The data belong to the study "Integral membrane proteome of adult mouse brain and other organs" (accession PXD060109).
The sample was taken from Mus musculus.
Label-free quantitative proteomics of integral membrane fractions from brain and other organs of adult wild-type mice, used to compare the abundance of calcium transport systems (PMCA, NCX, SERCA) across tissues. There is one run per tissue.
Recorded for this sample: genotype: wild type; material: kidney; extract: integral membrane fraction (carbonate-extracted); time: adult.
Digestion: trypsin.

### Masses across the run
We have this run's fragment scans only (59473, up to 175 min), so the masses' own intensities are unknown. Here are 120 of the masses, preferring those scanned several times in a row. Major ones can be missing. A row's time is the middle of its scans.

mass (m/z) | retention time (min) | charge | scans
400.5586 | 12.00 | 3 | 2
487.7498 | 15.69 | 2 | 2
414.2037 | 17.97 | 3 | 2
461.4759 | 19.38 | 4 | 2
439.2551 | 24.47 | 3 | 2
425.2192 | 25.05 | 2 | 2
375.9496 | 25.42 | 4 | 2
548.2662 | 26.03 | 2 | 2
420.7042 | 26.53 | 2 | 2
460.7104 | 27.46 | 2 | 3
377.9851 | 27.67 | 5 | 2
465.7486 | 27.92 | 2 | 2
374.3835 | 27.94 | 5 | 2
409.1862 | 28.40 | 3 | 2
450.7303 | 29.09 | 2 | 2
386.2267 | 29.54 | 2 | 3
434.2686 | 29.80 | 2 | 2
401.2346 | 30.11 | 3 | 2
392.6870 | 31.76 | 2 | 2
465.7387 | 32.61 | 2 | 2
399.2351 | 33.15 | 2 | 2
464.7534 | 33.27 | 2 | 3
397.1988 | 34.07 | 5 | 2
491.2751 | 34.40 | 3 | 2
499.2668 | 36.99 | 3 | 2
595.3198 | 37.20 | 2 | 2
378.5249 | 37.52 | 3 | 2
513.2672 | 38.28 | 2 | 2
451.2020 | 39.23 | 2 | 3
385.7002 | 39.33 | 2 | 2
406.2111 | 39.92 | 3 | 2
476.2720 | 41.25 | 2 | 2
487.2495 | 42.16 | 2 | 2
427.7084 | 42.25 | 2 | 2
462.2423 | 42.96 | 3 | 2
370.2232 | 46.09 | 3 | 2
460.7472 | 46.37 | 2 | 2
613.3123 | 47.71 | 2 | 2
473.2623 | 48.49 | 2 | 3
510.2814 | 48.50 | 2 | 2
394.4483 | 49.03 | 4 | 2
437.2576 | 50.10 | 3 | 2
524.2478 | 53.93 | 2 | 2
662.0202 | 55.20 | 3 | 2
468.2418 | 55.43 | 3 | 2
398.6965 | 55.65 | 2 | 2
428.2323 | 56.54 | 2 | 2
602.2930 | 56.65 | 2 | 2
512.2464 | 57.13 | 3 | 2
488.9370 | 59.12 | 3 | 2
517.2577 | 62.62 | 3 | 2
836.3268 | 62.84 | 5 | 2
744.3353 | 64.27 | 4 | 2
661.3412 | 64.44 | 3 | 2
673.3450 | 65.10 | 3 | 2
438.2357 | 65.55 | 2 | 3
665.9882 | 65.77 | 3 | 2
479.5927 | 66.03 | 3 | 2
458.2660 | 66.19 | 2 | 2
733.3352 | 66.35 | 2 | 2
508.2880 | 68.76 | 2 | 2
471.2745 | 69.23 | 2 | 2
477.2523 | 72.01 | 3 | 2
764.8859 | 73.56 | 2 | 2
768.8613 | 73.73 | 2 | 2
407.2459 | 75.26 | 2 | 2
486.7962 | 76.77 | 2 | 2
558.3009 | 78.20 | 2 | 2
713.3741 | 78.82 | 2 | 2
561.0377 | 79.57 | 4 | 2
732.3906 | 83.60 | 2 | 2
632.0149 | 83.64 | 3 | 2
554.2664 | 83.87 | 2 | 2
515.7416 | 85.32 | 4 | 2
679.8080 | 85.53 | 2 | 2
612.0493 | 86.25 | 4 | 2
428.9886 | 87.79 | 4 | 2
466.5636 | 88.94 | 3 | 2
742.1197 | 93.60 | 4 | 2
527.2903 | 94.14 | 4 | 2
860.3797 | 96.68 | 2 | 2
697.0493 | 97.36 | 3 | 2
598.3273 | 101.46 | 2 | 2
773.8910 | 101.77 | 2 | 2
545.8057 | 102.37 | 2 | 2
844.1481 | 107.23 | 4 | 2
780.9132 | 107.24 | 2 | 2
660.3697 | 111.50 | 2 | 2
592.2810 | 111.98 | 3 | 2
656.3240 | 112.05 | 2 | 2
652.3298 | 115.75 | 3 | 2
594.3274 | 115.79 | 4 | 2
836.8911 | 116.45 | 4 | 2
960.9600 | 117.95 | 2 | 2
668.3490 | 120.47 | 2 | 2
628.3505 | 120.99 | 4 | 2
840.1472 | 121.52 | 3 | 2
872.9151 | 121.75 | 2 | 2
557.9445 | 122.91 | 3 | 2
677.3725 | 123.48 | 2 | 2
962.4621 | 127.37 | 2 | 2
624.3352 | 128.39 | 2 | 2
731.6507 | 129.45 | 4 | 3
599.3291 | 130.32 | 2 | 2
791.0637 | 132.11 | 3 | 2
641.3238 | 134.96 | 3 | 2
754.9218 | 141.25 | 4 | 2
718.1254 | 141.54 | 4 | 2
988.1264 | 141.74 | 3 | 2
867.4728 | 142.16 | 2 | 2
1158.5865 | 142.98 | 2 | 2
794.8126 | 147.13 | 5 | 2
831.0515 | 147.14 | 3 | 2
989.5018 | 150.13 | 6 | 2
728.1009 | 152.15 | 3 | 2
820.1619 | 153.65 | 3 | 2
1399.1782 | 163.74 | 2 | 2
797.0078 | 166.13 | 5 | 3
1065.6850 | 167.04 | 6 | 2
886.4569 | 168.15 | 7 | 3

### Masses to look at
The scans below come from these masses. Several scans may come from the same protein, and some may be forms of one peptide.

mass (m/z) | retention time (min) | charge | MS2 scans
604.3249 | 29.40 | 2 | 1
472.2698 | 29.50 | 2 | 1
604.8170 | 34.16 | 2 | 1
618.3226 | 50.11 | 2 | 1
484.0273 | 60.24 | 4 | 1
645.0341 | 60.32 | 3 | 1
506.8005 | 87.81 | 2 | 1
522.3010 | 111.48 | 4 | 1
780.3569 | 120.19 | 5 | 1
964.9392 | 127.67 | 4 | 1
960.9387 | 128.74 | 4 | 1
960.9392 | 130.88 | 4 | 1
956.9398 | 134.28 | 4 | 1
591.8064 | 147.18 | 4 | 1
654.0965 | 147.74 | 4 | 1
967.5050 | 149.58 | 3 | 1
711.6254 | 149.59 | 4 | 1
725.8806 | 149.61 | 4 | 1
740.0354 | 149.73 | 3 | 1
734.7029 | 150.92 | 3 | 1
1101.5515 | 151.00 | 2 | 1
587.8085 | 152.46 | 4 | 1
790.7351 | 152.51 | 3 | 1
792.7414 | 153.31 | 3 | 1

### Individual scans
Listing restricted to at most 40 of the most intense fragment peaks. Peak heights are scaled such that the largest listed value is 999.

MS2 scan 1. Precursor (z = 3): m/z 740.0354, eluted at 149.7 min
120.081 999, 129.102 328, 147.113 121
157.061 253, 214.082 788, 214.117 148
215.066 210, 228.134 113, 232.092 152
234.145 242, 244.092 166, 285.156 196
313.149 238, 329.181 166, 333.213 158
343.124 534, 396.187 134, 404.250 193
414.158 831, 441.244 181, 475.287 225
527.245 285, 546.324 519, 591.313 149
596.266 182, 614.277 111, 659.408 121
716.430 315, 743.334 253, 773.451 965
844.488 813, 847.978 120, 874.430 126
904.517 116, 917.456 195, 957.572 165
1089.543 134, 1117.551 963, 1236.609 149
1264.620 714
First choice: [Formyl]-GAGVTLNVLEM[Oxidation]TADDLENALK
ID confidence: about even, 40%
Other contenders: anything else [about even, 60%]
Fragment ions:
mz,ion
129.102,y_1-H2O
147.113,y_1
157.061,b_2
214.082,b_3
285.156,a_4
313.149,b_4
396.187,b_5-H2O
917.456,y_8
1089.543,y_10

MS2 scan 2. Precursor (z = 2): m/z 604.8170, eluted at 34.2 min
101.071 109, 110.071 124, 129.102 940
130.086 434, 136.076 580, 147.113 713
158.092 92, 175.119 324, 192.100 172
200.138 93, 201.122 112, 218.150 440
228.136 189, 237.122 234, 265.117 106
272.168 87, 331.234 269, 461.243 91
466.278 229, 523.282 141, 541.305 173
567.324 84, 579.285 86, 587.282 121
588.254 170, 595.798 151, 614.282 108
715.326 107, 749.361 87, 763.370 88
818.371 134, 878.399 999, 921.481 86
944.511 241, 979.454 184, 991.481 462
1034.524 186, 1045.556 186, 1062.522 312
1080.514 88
First choice: YTGTRPSN[Deamidated]LAK
ID confidence: almost certain, 99%
Fragment ions:
mz,ion
129.102,y_1-H2O
130.086,y_1-NH3
136.076,imm. Y
147.113,y_1
200.138,y_2-H2O
201.122,y_2-NH3
218.150,y_2
237.122,a_2
265.117,b_2
331.234,y_3
523.282,y_10++
579.285,b_5
763.370,b_7
878.399,b_8
944.511,y_9
991.481,b_9
1034.524,a_10
1045.556,y_10
1062.522,b_10

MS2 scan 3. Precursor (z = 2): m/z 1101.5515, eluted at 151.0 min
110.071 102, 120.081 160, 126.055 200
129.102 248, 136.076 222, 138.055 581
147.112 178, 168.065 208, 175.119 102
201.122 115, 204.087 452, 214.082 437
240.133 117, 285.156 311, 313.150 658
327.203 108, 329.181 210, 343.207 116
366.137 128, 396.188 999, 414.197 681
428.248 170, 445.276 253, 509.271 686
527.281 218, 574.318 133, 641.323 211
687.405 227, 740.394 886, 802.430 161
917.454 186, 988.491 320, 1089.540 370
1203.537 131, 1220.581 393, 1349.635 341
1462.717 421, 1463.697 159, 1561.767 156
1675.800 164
First choice: [Formyl]-GAGVTLNVLEMTADDLENALK
ID confidence: highly likely, 90%
Fragment ions:
mz,ion
129.102,y_1-H2O
147.112,y_1
201.122,internal VT
214.082,b_3
285.156,a_4
313.150,b_4
327.203,internal LNV
329.181,internal TLN
396.188,b_5-H2O
414.197,b_5
428.248,y_4-NH3
445.276,y_4
509.271,b_6-H2O
527.281,b_6
574.318,y_5
641.323,b_7
687.405,y_6
740.394,b_8
802.430,y_7
917.454,y_8
988.491,y_9
1089.540,y_10
1220.581,y_11
1349.635,y_12
1462.717,y_13
1561.767,y_14

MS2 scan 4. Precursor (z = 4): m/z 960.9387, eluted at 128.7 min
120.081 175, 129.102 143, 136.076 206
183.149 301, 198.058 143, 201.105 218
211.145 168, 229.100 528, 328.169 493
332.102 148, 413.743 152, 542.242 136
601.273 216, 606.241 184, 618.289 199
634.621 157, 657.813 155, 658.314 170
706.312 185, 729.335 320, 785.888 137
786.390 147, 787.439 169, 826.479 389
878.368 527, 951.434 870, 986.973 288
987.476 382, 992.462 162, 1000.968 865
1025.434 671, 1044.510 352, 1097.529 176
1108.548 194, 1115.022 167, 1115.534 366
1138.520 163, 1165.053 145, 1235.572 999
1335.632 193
First choice: AFITHSGSHGIYEGIC[Carbamidomethyl]NGVPMVM[Oxidation]MPLFGDQMDNAK
ID confidence: about even, 40%
Other contenders: AFITHSGSHGIYEGIC[Carbamidomethyl]NGVPMVMM[Oxidation]PLFGDQMDNAK [about even, 40%]; AFITHSGSHGIYEGIC[Carbamidomethyl]NGVPM[Oxidation]VMMPLFGDQMDNAK [less likely, 10%]
Positional isomers that this scan does not fully resolve.
Fragment ions (best match):
mz,ion
120.081,imm. F
129.102,y_1-H2O
136.076,imm. Y
183.149,internal PL-CO
201.105,b_2-H2O
211.145,internal PL
229.100,internal PM
328.169,internal VPM
332.102,internal C[Carbamidomethyl]NG
606.241,internal PMVM[Oxidation]M
618.289,y_11++
634.621,b_18+++
706.312,y_6
785.888,b_15++
786.390,b_15++ 13C
878.368,y_8
951.434,b_18++
992.462,b_19-NH3++
1000.968,b_19++
1025.434,y_9
1108.548,b_11
1115.022,b_21++
1138.520,y_10
1235.572,y_11

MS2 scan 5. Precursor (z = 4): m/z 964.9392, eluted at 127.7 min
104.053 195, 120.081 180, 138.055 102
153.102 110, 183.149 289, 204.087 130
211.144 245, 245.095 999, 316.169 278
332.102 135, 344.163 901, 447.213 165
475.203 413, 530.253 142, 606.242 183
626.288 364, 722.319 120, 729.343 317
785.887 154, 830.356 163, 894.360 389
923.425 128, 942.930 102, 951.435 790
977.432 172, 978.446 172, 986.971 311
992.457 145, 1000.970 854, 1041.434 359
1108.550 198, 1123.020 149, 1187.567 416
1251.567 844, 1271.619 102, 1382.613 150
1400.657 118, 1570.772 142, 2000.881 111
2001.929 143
First choice: AFITHSGSHGIYEGIC[Carbamidomethyl]NGVPM[Oxidation]VMMPLFGDQM[Oxidation]DNAK
ID confidence: more likely than not, 80%
Other contenders: AFITHSGSHGIYEGIC[Carbamidomethyl]NGVPMVM[Oxidation]MPLFGDQM[Oxidation]DNAK [less likely, 10%]
Positional isomers that this scan does not fully resolve.
Fragment ions (best match):
mz,ion
104.053,imm. M
120.081,imm. F
183.149,internal PL-CO
211.144,internal PL
245.095,internal PM[Oxidation]
332.102,internal C[Carbamidomethyl]NG
344.163,internal VPM[Oxidation]
447.213,y_4
475.203,internal PM[Oxidation]VM
606.242,internal PM[Oxidation]VMM
626.288,y_11++
722.319,y_6
729.343,b_14++
785.887,b_15++
894.360,y_8
942.930,b_18-NH3++
951.435,b_18++
977.432,y_9-CH4SO
978.446,y_17++
992.457,b_19-NH3++
1000.970,b_19++
1041.434,y_9
1108.550,b_11
1123.020,b_21++
1187.567,y_11-CH4SO
1251.567,y_11
1271.619,b_12
1382.613,y_12
1400.657,b_13
1570.772,b_15

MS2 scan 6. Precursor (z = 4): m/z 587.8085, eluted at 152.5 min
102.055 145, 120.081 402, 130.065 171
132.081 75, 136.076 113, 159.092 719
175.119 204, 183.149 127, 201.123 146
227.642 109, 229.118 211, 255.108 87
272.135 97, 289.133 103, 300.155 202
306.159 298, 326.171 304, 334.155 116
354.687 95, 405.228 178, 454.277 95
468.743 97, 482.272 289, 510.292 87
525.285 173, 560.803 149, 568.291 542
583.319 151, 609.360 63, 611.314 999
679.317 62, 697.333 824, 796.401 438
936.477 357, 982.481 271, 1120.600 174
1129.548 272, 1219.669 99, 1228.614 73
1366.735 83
First choice: DRPIEPLDLAVFWVEYVMR
ID confidence: almost certain, 99%
Fragment ions:
mz,ion
102.055,imm. E
120.081,imm. F
136.076,imm. Y
159.092,imm. W
175.119,y_1
201.123,internal LD-CO
229.118,internal LD
255.108,b_2-NH3
272.135,b_2
289.133,y_2-NH3
300.155,internal DLA
306.159,y_2
326.171,internal PLD
334.155,internal FW
354.687,b_6++
405.228,y_3
454.277,a_4
468.743,b_8++
482.272,b_4
510.292,internal PLDLA
525.285,b_9++
560.803,b_10++
568.291,y_4
583.319,a_5
609.360,internal PLDLAV
611.314,b_5
679.317,y_5-H2O
697.333,y_5
796.401,y_6
936.477,b_8
982.481,y_7
1120.600,b_10
1129.548,y_8
1219.669,b_11
1228.614,y_9
1366.735,b_12

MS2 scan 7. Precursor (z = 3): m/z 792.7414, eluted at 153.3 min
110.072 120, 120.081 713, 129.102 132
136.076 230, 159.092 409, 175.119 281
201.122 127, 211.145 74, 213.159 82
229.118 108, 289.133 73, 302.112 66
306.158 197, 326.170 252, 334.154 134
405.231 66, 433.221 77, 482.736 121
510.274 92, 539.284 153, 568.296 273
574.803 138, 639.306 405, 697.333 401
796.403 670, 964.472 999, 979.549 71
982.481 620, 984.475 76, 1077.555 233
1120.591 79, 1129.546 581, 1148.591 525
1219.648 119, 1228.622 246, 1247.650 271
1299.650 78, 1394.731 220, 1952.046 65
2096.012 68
Against scan 6, the neutral mass is about 28.00 Da heavier. Shared peaks include that scan's y_2, y_3, y_4, y_5, y_6, y_7, y_8 and y_9. Shifted by that mass, divided by the ion's charge: scan 6's b_4 to 510.274, b_5 to 639.306, b_8 to 964.472, b_8++ to 482.736, b_9++ to 539.284.
First choice: [Formyl]-DRPIEPLDLAVFWVEYVMR
ID confidence: more likely than not, 65%
Other contenders: anything else [less likely, 35%]
Fragment ions:
mz,ion
120.081,imm. F
136.076,imm. Y
159.092,imm. W
175.119,y_1
201.122,internal LD-CO
211.145,internal PI
229.118,internal LD
289.133,y_2-NH3
306.158,y_2
326.170,internal PLD
334.154,internal FW
405.231,y_3
433.221,internal VFW
482.736,b_8++
510.274,b_4
539.284,b_9++
568.296,y_4
574.803,b_10++
639.306,b_5
697.333,y_5
796.403,y_6
964.472,b_8
982.481,y_7
1077.555,b_9
1129.546,y_8
1148.591,b_10
1228.622,y_9
1247.650,b_11
1299.650,y_10
1394.731,b_12

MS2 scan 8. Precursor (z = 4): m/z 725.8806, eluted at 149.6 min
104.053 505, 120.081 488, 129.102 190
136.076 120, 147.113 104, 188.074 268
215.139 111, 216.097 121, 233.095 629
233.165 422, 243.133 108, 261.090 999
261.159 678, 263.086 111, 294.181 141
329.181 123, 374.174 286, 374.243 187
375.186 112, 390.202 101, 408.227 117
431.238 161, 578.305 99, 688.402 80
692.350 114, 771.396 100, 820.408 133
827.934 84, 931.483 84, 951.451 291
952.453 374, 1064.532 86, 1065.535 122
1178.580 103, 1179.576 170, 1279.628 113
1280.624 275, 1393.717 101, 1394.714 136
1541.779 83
First choice: no confident match

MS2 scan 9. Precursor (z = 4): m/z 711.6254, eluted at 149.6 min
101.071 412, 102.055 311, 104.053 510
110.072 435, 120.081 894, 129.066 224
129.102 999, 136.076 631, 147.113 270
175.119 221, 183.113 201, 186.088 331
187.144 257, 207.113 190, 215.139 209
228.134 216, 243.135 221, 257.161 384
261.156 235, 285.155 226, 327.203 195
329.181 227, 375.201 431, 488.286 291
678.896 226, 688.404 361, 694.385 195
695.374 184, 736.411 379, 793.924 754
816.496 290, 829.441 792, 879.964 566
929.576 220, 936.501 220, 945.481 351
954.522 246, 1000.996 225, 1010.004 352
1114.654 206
First choice: GAGVTLNVLEMTADDLENALKTVINNK
ID confidence: almost certain, 99%
Fragment ions:
mz,ion
101.071,a_2
102.055,imm. E
104.053,imm. M
129.066,b_2
129.102,y_1-H2O
147.113,y_1
186.088,b_3
187.144,internal TL-CO
215.139,internal TL
228.134,internal LN
243.135,internal LE
257.161,a_4
261.156,y_2
285.155,b_4
327.203,internal LNV
329.181,internal TLN
375.201,y_3
488.286,y_4
678.896,y_12++
688.404,y_6
694.385,b_8-H2O
695.374,b_8-NH3
736.411,y_13++
793.924,y_14++
816.496,y_7
829.441,y_15++
879.964,y_16++
929.576,y_8
936.501,b_10-H2O
945.481,y_17++
954.522,b_10
1000.996,y_18-H2O++
1010.004,y_18++
1114.654,y_10

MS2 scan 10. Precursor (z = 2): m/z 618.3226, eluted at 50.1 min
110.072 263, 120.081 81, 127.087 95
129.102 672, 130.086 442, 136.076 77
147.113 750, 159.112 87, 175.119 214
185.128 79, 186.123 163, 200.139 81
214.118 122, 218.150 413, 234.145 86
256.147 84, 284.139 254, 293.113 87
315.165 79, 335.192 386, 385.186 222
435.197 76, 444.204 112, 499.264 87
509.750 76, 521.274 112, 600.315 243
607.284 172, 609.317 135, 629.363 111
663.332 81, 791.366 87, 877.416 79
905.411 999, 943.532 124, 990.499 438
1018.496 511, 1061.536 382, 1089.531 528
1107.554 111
Relative to scan 2, this peptide measures about 27.01 Da heavier. The peaks in common include scan 2's y_1 and y_2. Moved by the same mass: scan 2's b_8 to 905.411, b_9 to 1018.496, b_10 to 1089.531.
First choice: [Formyl]-YTGTRPSNLAK
ID confidence: highly likely, 85%
Other contenders: anything else [less likely, 15%]
Fragment ions:
mz,ion
129.102,y_1-H2O
130.086,y_1-NH3
136.076,imm. Y
147.113,y_1
185.128,internal LA
200.139,y_2-H2O
218.150,y_2
293.113,b_2
315.165,internal SNL
444.204,b_8-H2O++
509.750,b_9++
607.284,b_5
609.317,prec-H2O++
629.363,y_6
791.366,b_7
877.416,a_8
905.411,b_8
943.532,y_9
990.499,a_9
1018.496,b_9
1061.536,a_10
1089.531,b_10

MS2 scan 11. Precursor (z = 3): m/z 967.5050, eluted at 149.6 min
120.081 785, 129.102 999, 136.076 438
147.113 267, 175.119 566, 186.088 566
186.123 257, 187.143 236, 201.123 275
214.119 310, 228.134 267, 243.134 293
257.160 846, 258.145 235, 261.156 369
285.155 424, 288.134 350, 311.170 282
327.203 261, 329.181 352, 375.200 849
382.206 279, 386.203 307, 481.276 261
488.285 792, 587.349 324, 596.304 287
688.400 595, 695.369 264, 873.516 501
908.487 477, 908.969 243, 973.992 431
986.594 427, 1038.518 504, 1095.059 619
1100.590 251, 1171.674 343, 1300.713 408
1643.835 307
Relative to scan 9, the neutral mass is about 57.02 Da heavier. Recurring here: that scan's b_3, b_4, y_1, y_2, y_3, y_4 and y_6. Moved by the same mass, divided by the ion's charge: that scan's y_7 to 873.516, y_8 to 986.594, y_10 to 1171.674, y_16++ to 908.487, y_17++ to 973.992.
First choice: GAGVTLNVLEMTADDLENALK[Carbamidomethyl]TVINNK
ID confidence: highly likely, 90%
Fragment ions:
mz,ion
129.102,y_1-H2O
147.113,y_1
186.088,b_3
186.123,internal NV-CO
201.123,internal VT
214.119,internal NV
228.134,internal LN
243.134,internal LE
257.160,a_4
258.145,internal GVT
261.156,y_2
285.155,b_4
311.170,internal TLN-H2O
327.203,internal LNV
329.181,internal TLN
375.200,y_3
386.203,b_5
481.276,b_6-H2O
488.285,y_4
587.349,y_5
596.304,b_7-NH3
688.400,y_6
695.369,b_8-NH3
873.516,y_7
908.487,y_16++
973.992,y_17++
986.594,y_8
1038.518,y_18++
1095.059,y_19++
1171.674,y_10
1300.713,y_11
1643.835,y_14

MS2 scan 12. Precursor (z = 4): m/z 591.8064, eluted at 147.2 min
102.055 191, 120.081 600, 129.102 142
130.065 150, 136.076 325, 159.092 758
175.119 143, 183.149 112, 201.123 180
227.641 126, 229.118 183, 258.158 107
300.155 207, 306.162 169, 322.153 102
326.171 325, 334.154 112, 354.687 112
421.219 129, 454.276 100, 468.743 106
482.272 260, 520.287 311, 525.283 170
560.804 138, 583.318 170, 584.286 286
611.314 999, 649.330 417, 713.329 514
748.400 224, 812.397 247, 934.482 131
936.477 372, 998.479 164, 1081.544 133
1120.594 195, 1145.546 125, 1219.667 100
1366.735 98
Compared with scan 6, the neutral mass is about 15.99 Da heavier. The peaks in common include that scan's b_8, b_8++, b_9++, b_10, b_10++, b_11, b_12 and y_1. Moved by the same mass: that scan's y_2 to 322.153, y_3 to 421.219, y_4 to 584.286, y_5 to 713.329, y_6 to 812.397.
First choice: DRPIEPLDLAVFWVEYVM[Oxidation]R
ID confidence: almost certain, 99%
Fragment ions:
mz,ion
102.055,imm. E
120.081,imm. F
136.076,imm. Y
159.092,imm. W
175.119,y_1
201.123,internal LD-CO
229.118,internal LD
258.158,y_2-CH4SO
300.155,internal DLA
306.162,b_5++
322.153,y_2
326.171,internal PLD
334.154,internal FW
354.687,b_6++
421.219,y_3
454.276,a_4
468.743,b_8++
482.272,b_4
520.287,y_4-CH4SO
525.283,b_9++
560.804,b_10++
583.318,a_5
584.286,y_4
611.314,b_5
649.330,y_10-H2O++
713.329,y_5
748.400,y_6-CH4SO
812.397,y_6
934.482,y_7-CH4SO
936.477,b_8
998.479,y_7
1081.544,y_8-CH4SO
1120.594,b_10
1145.546,y_8
1219.667,b_11
1366.735,b_12

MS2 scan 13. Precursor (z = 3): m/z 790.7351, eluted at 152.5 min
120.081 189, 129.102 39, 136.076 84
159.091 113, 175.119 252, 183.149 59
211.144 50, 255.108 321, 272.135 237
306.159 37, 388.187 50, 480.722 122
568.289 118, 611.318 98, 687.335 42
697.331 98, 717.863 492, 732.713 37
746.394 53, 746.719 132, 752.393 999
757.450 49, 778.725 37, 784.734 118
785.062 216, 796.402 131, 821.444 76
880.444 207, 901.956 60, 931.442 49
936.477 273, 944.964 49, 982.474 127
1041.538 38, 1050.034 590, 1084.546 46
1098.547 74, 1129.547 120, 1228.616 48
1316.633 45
First choice: unknown

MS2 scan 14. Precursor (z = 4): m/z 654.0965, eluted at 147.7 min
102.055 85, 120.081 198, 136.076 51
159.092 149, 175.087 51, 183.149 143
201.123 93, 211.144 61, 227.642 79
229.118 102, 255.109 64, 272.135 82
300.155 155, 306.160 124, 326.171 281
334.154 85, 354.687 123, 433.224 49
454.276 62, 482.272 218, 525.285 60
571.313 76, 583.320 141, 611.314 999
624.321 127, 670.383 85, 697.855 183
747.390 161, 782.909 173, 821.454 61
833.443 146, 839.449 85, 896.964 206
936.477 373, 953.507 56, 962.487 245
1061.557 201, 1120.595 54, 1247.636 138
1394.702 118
Compared with scan 6, the neutral mass is about 265.15 Da heavier. The peaks in common include that scan's b_2, b_4, b_5, b_6++, b_8, b_9++ and b_10. Moved by the same mass: that scan's y_2 to 571.313 (y_4 here), y_3 to 670.383 (y_5 here), y_4 to 833.443 (y_6 here), y_5 to 962.487 (y_7 here), y_6 to 1061.557 (y_8 here).
First choice: DRPIEPLDLAVFWVEYVMRHK
ID confidence: almost certain, 99%
Fragment ions:
mz,ion
102.055,imm. E
120.081,imm. F
136.076,imm. Y
159.092,imm. W
183.149,internal PI-CO
201.123,internal LD-CO
211.144,internal PI
229.118,internal LD
255.109,b_2-NH3
272.135,b_2
300.155,internal DLA
306.160,b_5++
326.171,internal PLD
334.154,internal FW
354.687,b_6++
433.224,internal VFW
454.276,a_4
482.272,b_4
525.285,b_9++
571.313,y_4
583.320,a_5
611.314,b_5
624.321,y_9++
670.383,y_5
697.855,y_10++
747.390,y_11++
782.909,y_12++
821.454,b_7
833.443,y_6
839.449,y_13++
896.964,y_14++
936.477,b_8
953.507,y_15++
962.487,y_7
1061.557,y_8
1120.595,b_10
1247.636,y_9
1394.702,y_10

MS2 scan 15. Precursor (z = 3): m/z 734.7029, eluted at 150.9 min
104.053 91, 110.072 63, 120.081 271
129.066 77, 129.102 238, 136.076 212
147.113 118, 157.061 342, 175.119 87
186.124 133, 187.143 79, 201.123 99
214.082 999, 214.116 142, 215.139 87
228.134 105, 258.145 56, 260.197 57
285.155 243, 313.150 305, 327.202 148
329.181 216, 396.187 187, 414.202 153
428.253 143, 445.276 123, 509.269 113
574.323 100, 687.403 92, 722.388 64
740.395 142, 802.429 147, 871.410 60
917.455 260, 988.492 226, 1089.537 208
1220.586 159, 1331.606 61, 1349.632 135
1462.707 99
The same neutral mass as scan 3, in a different charge state and at about the same time. Recurring here: that scan's y_6, y_7, y_8, y_9, y_10, y_11, y_12 and y_13.
First choice: [Formyl]-GAGVTLNVLEMTADDLENALK
ID confidence: highly likely, 90%
Fragment ions:
mz,ion
104.053,imm. M
129.066,a_2
129.102,y_1-H2O
147.113,y_1
157.061,b_2
186.124,internal NV-CO
187.143,internal TL-CO
201.123,internal VT
214.082,b_3
214.116,internal NV
215.139,internal TL
228.134,internal LN
258.145,internal GVT
260.197,y_2
285.155,a_4
313.150,b_4
327.202,internal LNV
329.181,internal TLN
396.187,b_5-H2O
414.202,b_5
428.253,y_4-NH3
445.276,y_4
509.269,b_6-H2O
574.323,y_5
687.403,y_6
722.388,b_8-H2O
740.395,b_8
802.429,y_7
917.455,y_8
988.492,y_9
1089.537,y_10
1220.586,y_11
1331.606,y_12-H2O
1349.632,y_12
1462.707,y_13

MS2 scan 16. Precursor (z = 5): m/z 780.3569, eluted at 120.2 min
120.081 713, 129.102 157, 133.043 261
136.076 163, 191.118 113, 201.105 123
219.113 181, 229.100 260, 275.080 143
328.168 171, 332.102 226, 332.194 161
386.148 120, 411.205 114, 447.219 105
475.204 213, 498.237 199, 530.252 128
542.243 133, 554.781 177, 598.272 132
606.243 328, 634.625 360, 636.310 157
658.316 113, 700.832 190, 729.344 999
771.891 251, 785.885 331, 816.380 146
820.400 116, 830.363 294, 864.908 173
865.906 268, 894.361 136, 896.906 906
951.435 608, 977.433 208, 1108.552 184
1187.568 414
First choice: no peptide assigned

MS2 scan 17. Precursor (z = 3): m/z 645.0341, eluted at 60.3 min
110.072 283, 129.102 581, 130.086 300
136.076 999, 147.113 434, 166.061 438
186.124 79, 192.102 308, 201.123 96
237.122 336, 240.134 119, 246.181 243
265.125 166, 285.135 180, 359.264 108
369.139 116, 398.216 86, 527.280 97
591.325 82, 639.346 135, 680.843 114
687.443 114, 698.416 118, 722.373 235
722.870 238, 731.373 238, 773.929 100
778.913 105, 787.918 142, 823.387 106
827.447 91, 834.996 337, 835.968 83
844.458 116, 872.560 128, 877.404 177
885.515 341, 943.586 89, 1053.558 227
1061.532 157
First choice: YTGTRPSNLAK[Carbamidomethyl]NTILVK
ID confidence: highly likely, 90%
Fragment ions:
mz,ion
129.102,y_1-H2O
130.086,y_1-NH3
136.076,imm. Y
147.113,y_1
237.122,a_2
246.181,y_2
359.264,y_3
639.346,prec-NH3+++
680.843,b_12++
687.443,y_6
722.373,b_13-H2O++
722.870,b_13-NH3++
731.373,b_13++
778.913,b_14-H2O++
787.918,b_14++
834.996,y_15++
844.458,b_15++
872.560,y_7
877.404,b_8
885.515,y_16++
943.586,y_8
1061.532,b_10

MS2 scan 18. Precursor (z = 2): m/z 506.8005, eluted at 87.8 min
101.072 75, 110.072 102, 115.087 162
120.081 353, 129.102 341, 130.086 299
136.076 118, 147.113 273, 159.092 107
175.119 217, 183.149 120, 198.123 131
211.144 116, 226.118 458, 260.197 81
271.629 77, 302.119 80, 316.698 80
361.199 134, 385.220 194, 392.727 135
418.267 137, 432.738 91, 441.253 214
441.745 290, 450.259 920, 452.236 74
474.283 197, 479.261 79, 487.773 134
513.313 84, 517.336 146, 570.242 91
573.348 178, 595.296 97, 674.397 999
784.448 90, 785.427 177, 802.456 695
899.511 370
First choice: IPQTVLWR
ID confidence: almost certain, 99%
Fragment ions:
mz,ion
101.072,imm. Q
159.092,imm. W
175.119,y_1
183.149,a_2
198.123,internal PQ-CO
211.144,b_2
226.118,internal PQ
361.199,y_2
392.727,y_6-H2O++
441.253,y_7-H2O++
441.745,y_7-NH3++
450.259,y_7++
474.283,y_3
573.348,y_4
674.397,y_5
784.448,y_6-H2O
785.427,y_6-NH3
802.456,y_6
899.511,y_7

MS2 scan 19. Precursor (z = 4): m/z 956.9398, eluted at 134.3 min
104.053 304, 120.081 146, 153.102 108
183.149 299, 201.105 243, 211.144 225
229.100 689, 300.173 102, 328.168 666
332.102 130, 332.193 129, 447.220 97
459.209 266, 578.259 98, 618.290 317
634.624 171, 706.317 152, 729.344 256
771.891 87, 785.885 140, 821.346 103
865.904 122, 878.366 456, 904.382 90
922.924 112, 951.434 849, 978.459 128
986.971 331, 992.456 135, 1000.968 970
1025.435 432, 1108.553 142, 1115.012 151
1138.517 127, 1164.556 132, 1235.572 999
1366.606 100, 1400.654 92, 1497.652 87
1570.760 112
First choice: AFITHSGSHGIYEGIC[Carbamidomethyl]NGVPMVMMPLFGDQMDNAK
ID confidence: almost certain, 99%
Fragment ions:
mz,ion
104.053,imm. M
120.081,imm. F
183.149,internal PL-CO
201.105,internal PM-CO
211.144,internal PL
229.100,internal PM
328.168,internal VPM
332.102,internal C[Carbamidomethyl]NG
332.193,b_3
447.220,y_4
459.209,internal PMVM
578.259,y_5
618.290,y_11++
634.624,b_18+++
706.317,y_6
729.344,b_14++
785.885,b_15++
821.346,y_7
865.904,b_16++
878.366,y_8
922.924,b_17++
951.434,b_18++
992.456,b_19-NH3++
1000.968,b_19++
1025.435,y_9
1108.553,b_11
1115.012,b_21++
1138.517,y_10
1164.556,b_22++
1235.572,y_11
1366.606,y_12
1400.654,b_13
1497.652,y_13
1570.760,b_15

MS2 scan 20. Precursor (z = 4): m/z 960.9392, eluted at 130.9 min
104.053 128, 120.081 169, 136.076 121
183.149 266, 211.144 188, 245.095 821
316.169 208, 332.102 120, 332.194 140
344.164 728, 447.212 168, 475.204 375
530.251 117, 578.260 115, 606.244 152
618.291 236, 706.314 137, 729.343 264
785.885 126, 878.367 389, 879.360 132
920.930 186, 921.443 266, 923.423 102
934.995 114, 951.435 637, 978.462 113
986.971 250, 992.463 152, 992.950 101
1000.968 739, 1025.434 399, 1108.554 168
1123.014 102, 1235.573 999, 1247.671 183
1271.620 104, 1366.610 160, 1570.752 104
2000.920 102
Compared with scan 19, the neutral mass is about 16.00 Da heavier. Recurring here: that scan's b_19++, y_5, y_6, y_8, y_9, y_11, y_11++ and y_12. Moved by the same mass, divided by the ion's charge: that scan's b_21++ to 1123.014.
First choice: AFITHSGSHGIYEGIC[Carbamidomethyl]NGVPM[Oxidation]VMMPLFGDQMDNAK
ID confidence: more likely than not, 80%
Other contenders: AFITHSGSHGIYEGIC[Carbamidomethyl]NGVPMVM[Oxidation]MPLFGDQMDNAK [less likely, 10%]
Positional isomers that this scan does not fully resolve.
Fragment ions (best match):
mz,ion
104.053,imm. M
120.081,imm. F
136.076,imm. Y
183.149,internal PL-CO
211.144,internal PL
245.095,internal PM[Oxidation]
332.102,internal C[Carbamidomethyl]NG
332.194,b_3
344.164,internal VPM[Oxidation]
475.204,internal PM[Oxidation]VM
578.260,y_5
606.244,internal PM[Oxidation]VMM
618.291,y_11++
706.314,y_6
729.343,b_14++
785.885,b_15++
878.367,y_8
951.435,b_18++
992.463,b_19-NH3++
1000.968,b_19++
1025.434,y_9
1108.554,b_11
1123.014,b_21++
1235.573,y_11
1271.620,b_12
1366.610,y_12
1570.752,b_15
2000.920,b_19

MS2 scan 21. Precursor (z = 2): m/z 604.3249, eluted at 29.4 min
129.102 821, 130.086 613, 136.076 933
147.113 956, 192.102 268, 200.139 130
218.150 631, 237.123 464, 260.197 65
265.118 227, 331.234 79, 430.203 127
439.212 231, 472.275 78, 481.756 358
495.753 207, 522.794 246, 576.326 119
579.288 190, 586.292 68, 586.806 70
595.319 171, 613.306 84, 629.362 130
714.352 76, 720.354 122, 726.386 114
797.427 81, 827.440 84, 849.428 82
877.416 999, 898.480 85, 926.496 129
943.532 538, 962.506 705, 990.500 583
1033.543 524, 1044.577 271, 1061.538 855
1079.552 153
Compared with scan 2, the neutral mass is about 0.98 Da lighter. The peaks in common include scan 2's b_2, b_5, y_1, y_2 and y_3. Shifted by that mass: scan 2's b_8 to 877.416, b_9 to 990.500, b_10 to 1061.538, y_9 to 943.532, y_10 to 1044.577.
First choice: YTGTRPSNLAK
ID confidence: almost certain, 99%
Fragment ions:
mz,ion
129.102,y_1-H2O
130.086,y_1-NH3
136.076,imm. Y
147.113,y_1
200.139,y_2-H2O
218.150,y_2
237.123,a_2
265.118,b_2
331.234,y_3
430.203,b_8-H2O++
439.212,b_8++
495.753,b_9++
522.794,y_10++
579.288,b_5
595.319,prec-H2O++
629.362,y_6
877.416,b_8
943.532,y_9
962.506,a_9
990.500,b_9
1033.543,a_10
1044.577,y_10
1061.538,b_10

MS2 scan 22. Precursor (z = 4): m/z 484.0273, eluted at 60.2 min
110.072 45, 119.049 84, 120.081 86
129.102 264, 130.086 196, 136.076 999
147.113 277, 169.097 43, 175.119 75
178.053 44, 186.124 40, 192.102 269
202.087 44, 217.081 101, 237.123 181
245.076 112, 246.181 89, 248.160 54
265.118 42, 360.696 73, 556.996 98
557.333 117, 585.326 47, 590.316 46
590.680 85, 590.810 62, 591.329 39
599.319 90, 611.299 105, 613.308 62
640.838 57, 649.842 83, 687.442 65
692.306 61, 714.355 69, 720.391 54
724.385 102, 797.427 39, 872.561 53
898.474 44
First choice: YTGTRPSNLAK[Carbamidomethyl]NTILVK
ID confidence: less likely, 35%
Other contenders: anything else [more likely than not, 65%]
Fragment ions:
mz,ion
129.102,y_1-H2O
130.086,y_1-NH3
136.076,imm. Y
147.113,y_1
237.123,a_2
246.181,y_2
265.118,b_2
556.996,y_15+++
557.333,y_15+++ 13C
590.680,y_16+++
687.442,y_6
872.561,y_7

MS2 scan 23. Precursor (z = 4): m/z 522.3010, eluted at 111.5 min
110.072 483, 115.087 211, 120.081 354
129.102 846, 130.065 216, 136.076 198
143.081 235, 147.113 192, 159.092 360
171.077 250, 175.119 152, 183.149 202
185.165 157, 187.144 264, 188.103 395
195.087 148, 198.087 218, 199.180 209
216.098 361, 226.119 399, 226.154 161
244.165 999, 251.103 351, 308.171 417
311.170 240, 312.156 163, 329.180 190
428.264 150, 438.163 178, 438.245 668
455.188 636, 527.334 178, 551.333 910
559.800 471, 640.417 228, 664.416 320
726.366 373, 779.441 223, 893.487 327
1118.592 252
First choice: NTILVKWLPQNDLLGHPK
ID confidence: almost certain, 99%
Fragment ions:
mz,ion
110.072,imm. H
129.102,y_1-H2O
147.113,y_1
159.092,imm. W
188.103,a_2
195.087,internal GH
198.087,b_2-H2O
216.098,b_2
226.119,internal PQ
226.154,y_2-H2O
244.165,y_2
308.171,internal LGH
311.170,b_3-H2O
312.156,b_3-NH3
329.180,b_3
428.264,b_7++
438.245,y_4
455.188,internal PQND
527.334,internal LVKW
551.333,y_5
559.800,y_10++
664.416,y_6
779.441,y_7
893.487,y_8
1118.592,y_10

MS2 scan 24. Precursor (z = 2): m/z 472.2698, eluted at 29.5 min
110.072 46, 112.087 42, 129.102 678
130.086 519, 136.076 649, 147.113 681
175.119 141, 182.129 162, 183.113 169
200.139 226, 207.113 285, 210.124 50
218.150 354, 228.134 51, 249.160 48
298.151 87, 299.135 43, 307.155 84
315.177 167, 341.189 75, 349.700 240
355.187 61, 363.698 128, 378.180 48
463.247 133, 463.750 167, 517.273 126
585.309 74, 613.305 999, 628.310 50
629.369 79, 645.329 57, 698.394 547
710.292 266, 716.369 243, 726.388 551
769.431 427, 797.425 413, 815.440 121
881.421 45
Relative to scan 21, this peptide measures about 264.11 Da lighter. Recurring here: that scan's y_1 and y_2. Shifted by that mass, divided by the ion's charge: that scan's b_5 to 315.177 (b_3 here), b_8 to 613.305 (b_6 here), b_8++ to 307.155 (b_6++ here), b_9 to 726.388 (b_7 here), b_9++ to 363.698 (b_7++ here).
First choice: GTRPSNLAK
ID confidence: almost certain, 98%
Fragment ions:
mz,ion
112.087,imm. R-NH3
129.102,y_1-H2O
130.086,y_1-NH3
147.113,y_1
200.139,y_2-H2O
218.150,y_2
228.134,internal NL
298.151,b_3-NH3
299.135,internal PSN
307.155,b_6++
315.177,b_3
355.187,b_7-NH3++
363.698,b_7++
585.309,a_6
613.305,b_6
698.394,a_7
726.388,b_7
769.431,a_8
797.425,b_8

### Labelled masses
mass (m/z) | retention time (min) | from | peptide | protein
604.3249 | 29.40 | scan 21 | YTGTRPSNLAK | Ugt1a7 (or a close relative)
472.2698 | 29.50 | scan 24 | GTRPSNLAK | Ugt1a7 (or a close relative)
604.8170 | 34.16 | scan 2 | YTGTRPSN[Deamidated]LAK | Ugt1a7 (or a close relative)
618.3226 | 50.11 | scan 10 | [Formyl]-YTGTRPSNLAK | Ugt1a7 (or a close relative)
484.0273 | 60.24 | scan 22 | YTGTRPSNLAK[Carbamidomethyl]NTILVK (only a guess) | Ugt1a7 (or a close relative), if the peptide is right
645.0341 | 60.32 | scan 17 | YTGTRPSNLAK[Carbamidomethyl]NTILVK | Ugt1a7 (or a close relative)
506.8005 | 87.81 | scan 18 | IPQTVLWR | Ugt1a7 (or a close relative)
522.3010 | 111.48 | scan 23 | NTILVKWLPQNDLLGHPK | Ugt1a7 (or a close relative)
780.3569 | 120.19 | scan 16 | unlabelled | -
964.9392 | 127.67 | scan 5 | AFITHSGSHGIYEGIC[Carbamidomethyl]NGVPM[Oxidation]VMMPLFGDQM[Oxidation]DNAK (site uncertain) | Ugt1a7 (or a close relative)
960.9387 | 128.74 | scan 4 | AFITHSGSHGIYEGIC[Carbamidomethyl]NGVPMVM[Oxidation]MPLFGDQMDNAK (site uncertain) | Ugt1a7 (or a close relative)
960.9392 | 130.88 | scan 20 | AFITHSGSHGIYEGIC[Carbamidomethyl]NGVPM[Oxidation]VMMPLFGDQMDNAK (site uncertain) | Ugt1a7 (or a close relative)
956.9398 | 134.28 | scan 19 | AFITHSGSHGIYEGIC[Carbamidomethyl]NGVPMVMMPLFGDQMDNAK | Ugt1a7 (or a close relative)
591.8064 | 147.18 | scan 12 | DRPIEPLDLAVFWVEYVM[Oxidation]R | Ugt1a7 (or a close relative)
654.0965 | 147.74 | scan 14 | DRPIEPLDLAVFWVEYVMRHK | Ugt1a7 (or a close relative)
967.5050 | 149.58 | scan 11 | GAGVTLNVLEMTADDLENALK[Carbamidomethyl]TVINNK | Ugt1a7 (or a close relative)
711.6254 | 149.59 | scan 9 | GAGVTLNVLEMTADDLENALKTVINNK | Ugt1a7 (or a close relative)
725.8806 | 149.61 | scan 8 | unlabelled | -
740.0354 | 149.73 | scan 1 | [Formyl]-GAGVTLNVLEM[Oxidation]TADDLENALK (only a guess) | Ugt1a7 (or a close relative), if the peptide is right
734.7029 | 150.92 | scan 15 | [Formyl]-GAGVTLNVLEMTADDLENALK | Ugt1a7 (or a close relative)
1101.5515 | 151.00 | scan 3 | [Formyl]-GAGVTLNVLEMTADDLENALK | Ugt1a7 (or a close relative)
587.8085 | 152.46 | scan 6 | DRPIEPLDLAVFWVEYVMR | Ugt1a7 (or a close relative)
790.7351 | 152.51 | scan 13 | unlabelled | -
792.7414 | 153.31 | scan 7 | [Formyl]-DRPIEPLDLAVFWVEYVMR (uncertain) | Ugt1a7 (or a close relative), if the peptide is right

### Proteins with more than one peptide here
- Scans 2, 3, 4, 5, 6, 9, 10, 11, 12, 14, 15, 17, 18, 19, 20, 21, 23 and 24: 10 peptides of UDP-glucuronosyltransferase 1A7 (Ugt1a7, Q6ZQM8). These scans cover residues 327-363, 366-400, 406-432 and 447-467 of its 531 residues. Each could also come from a close relative. Scans 1, 7 and 22 may belong here too.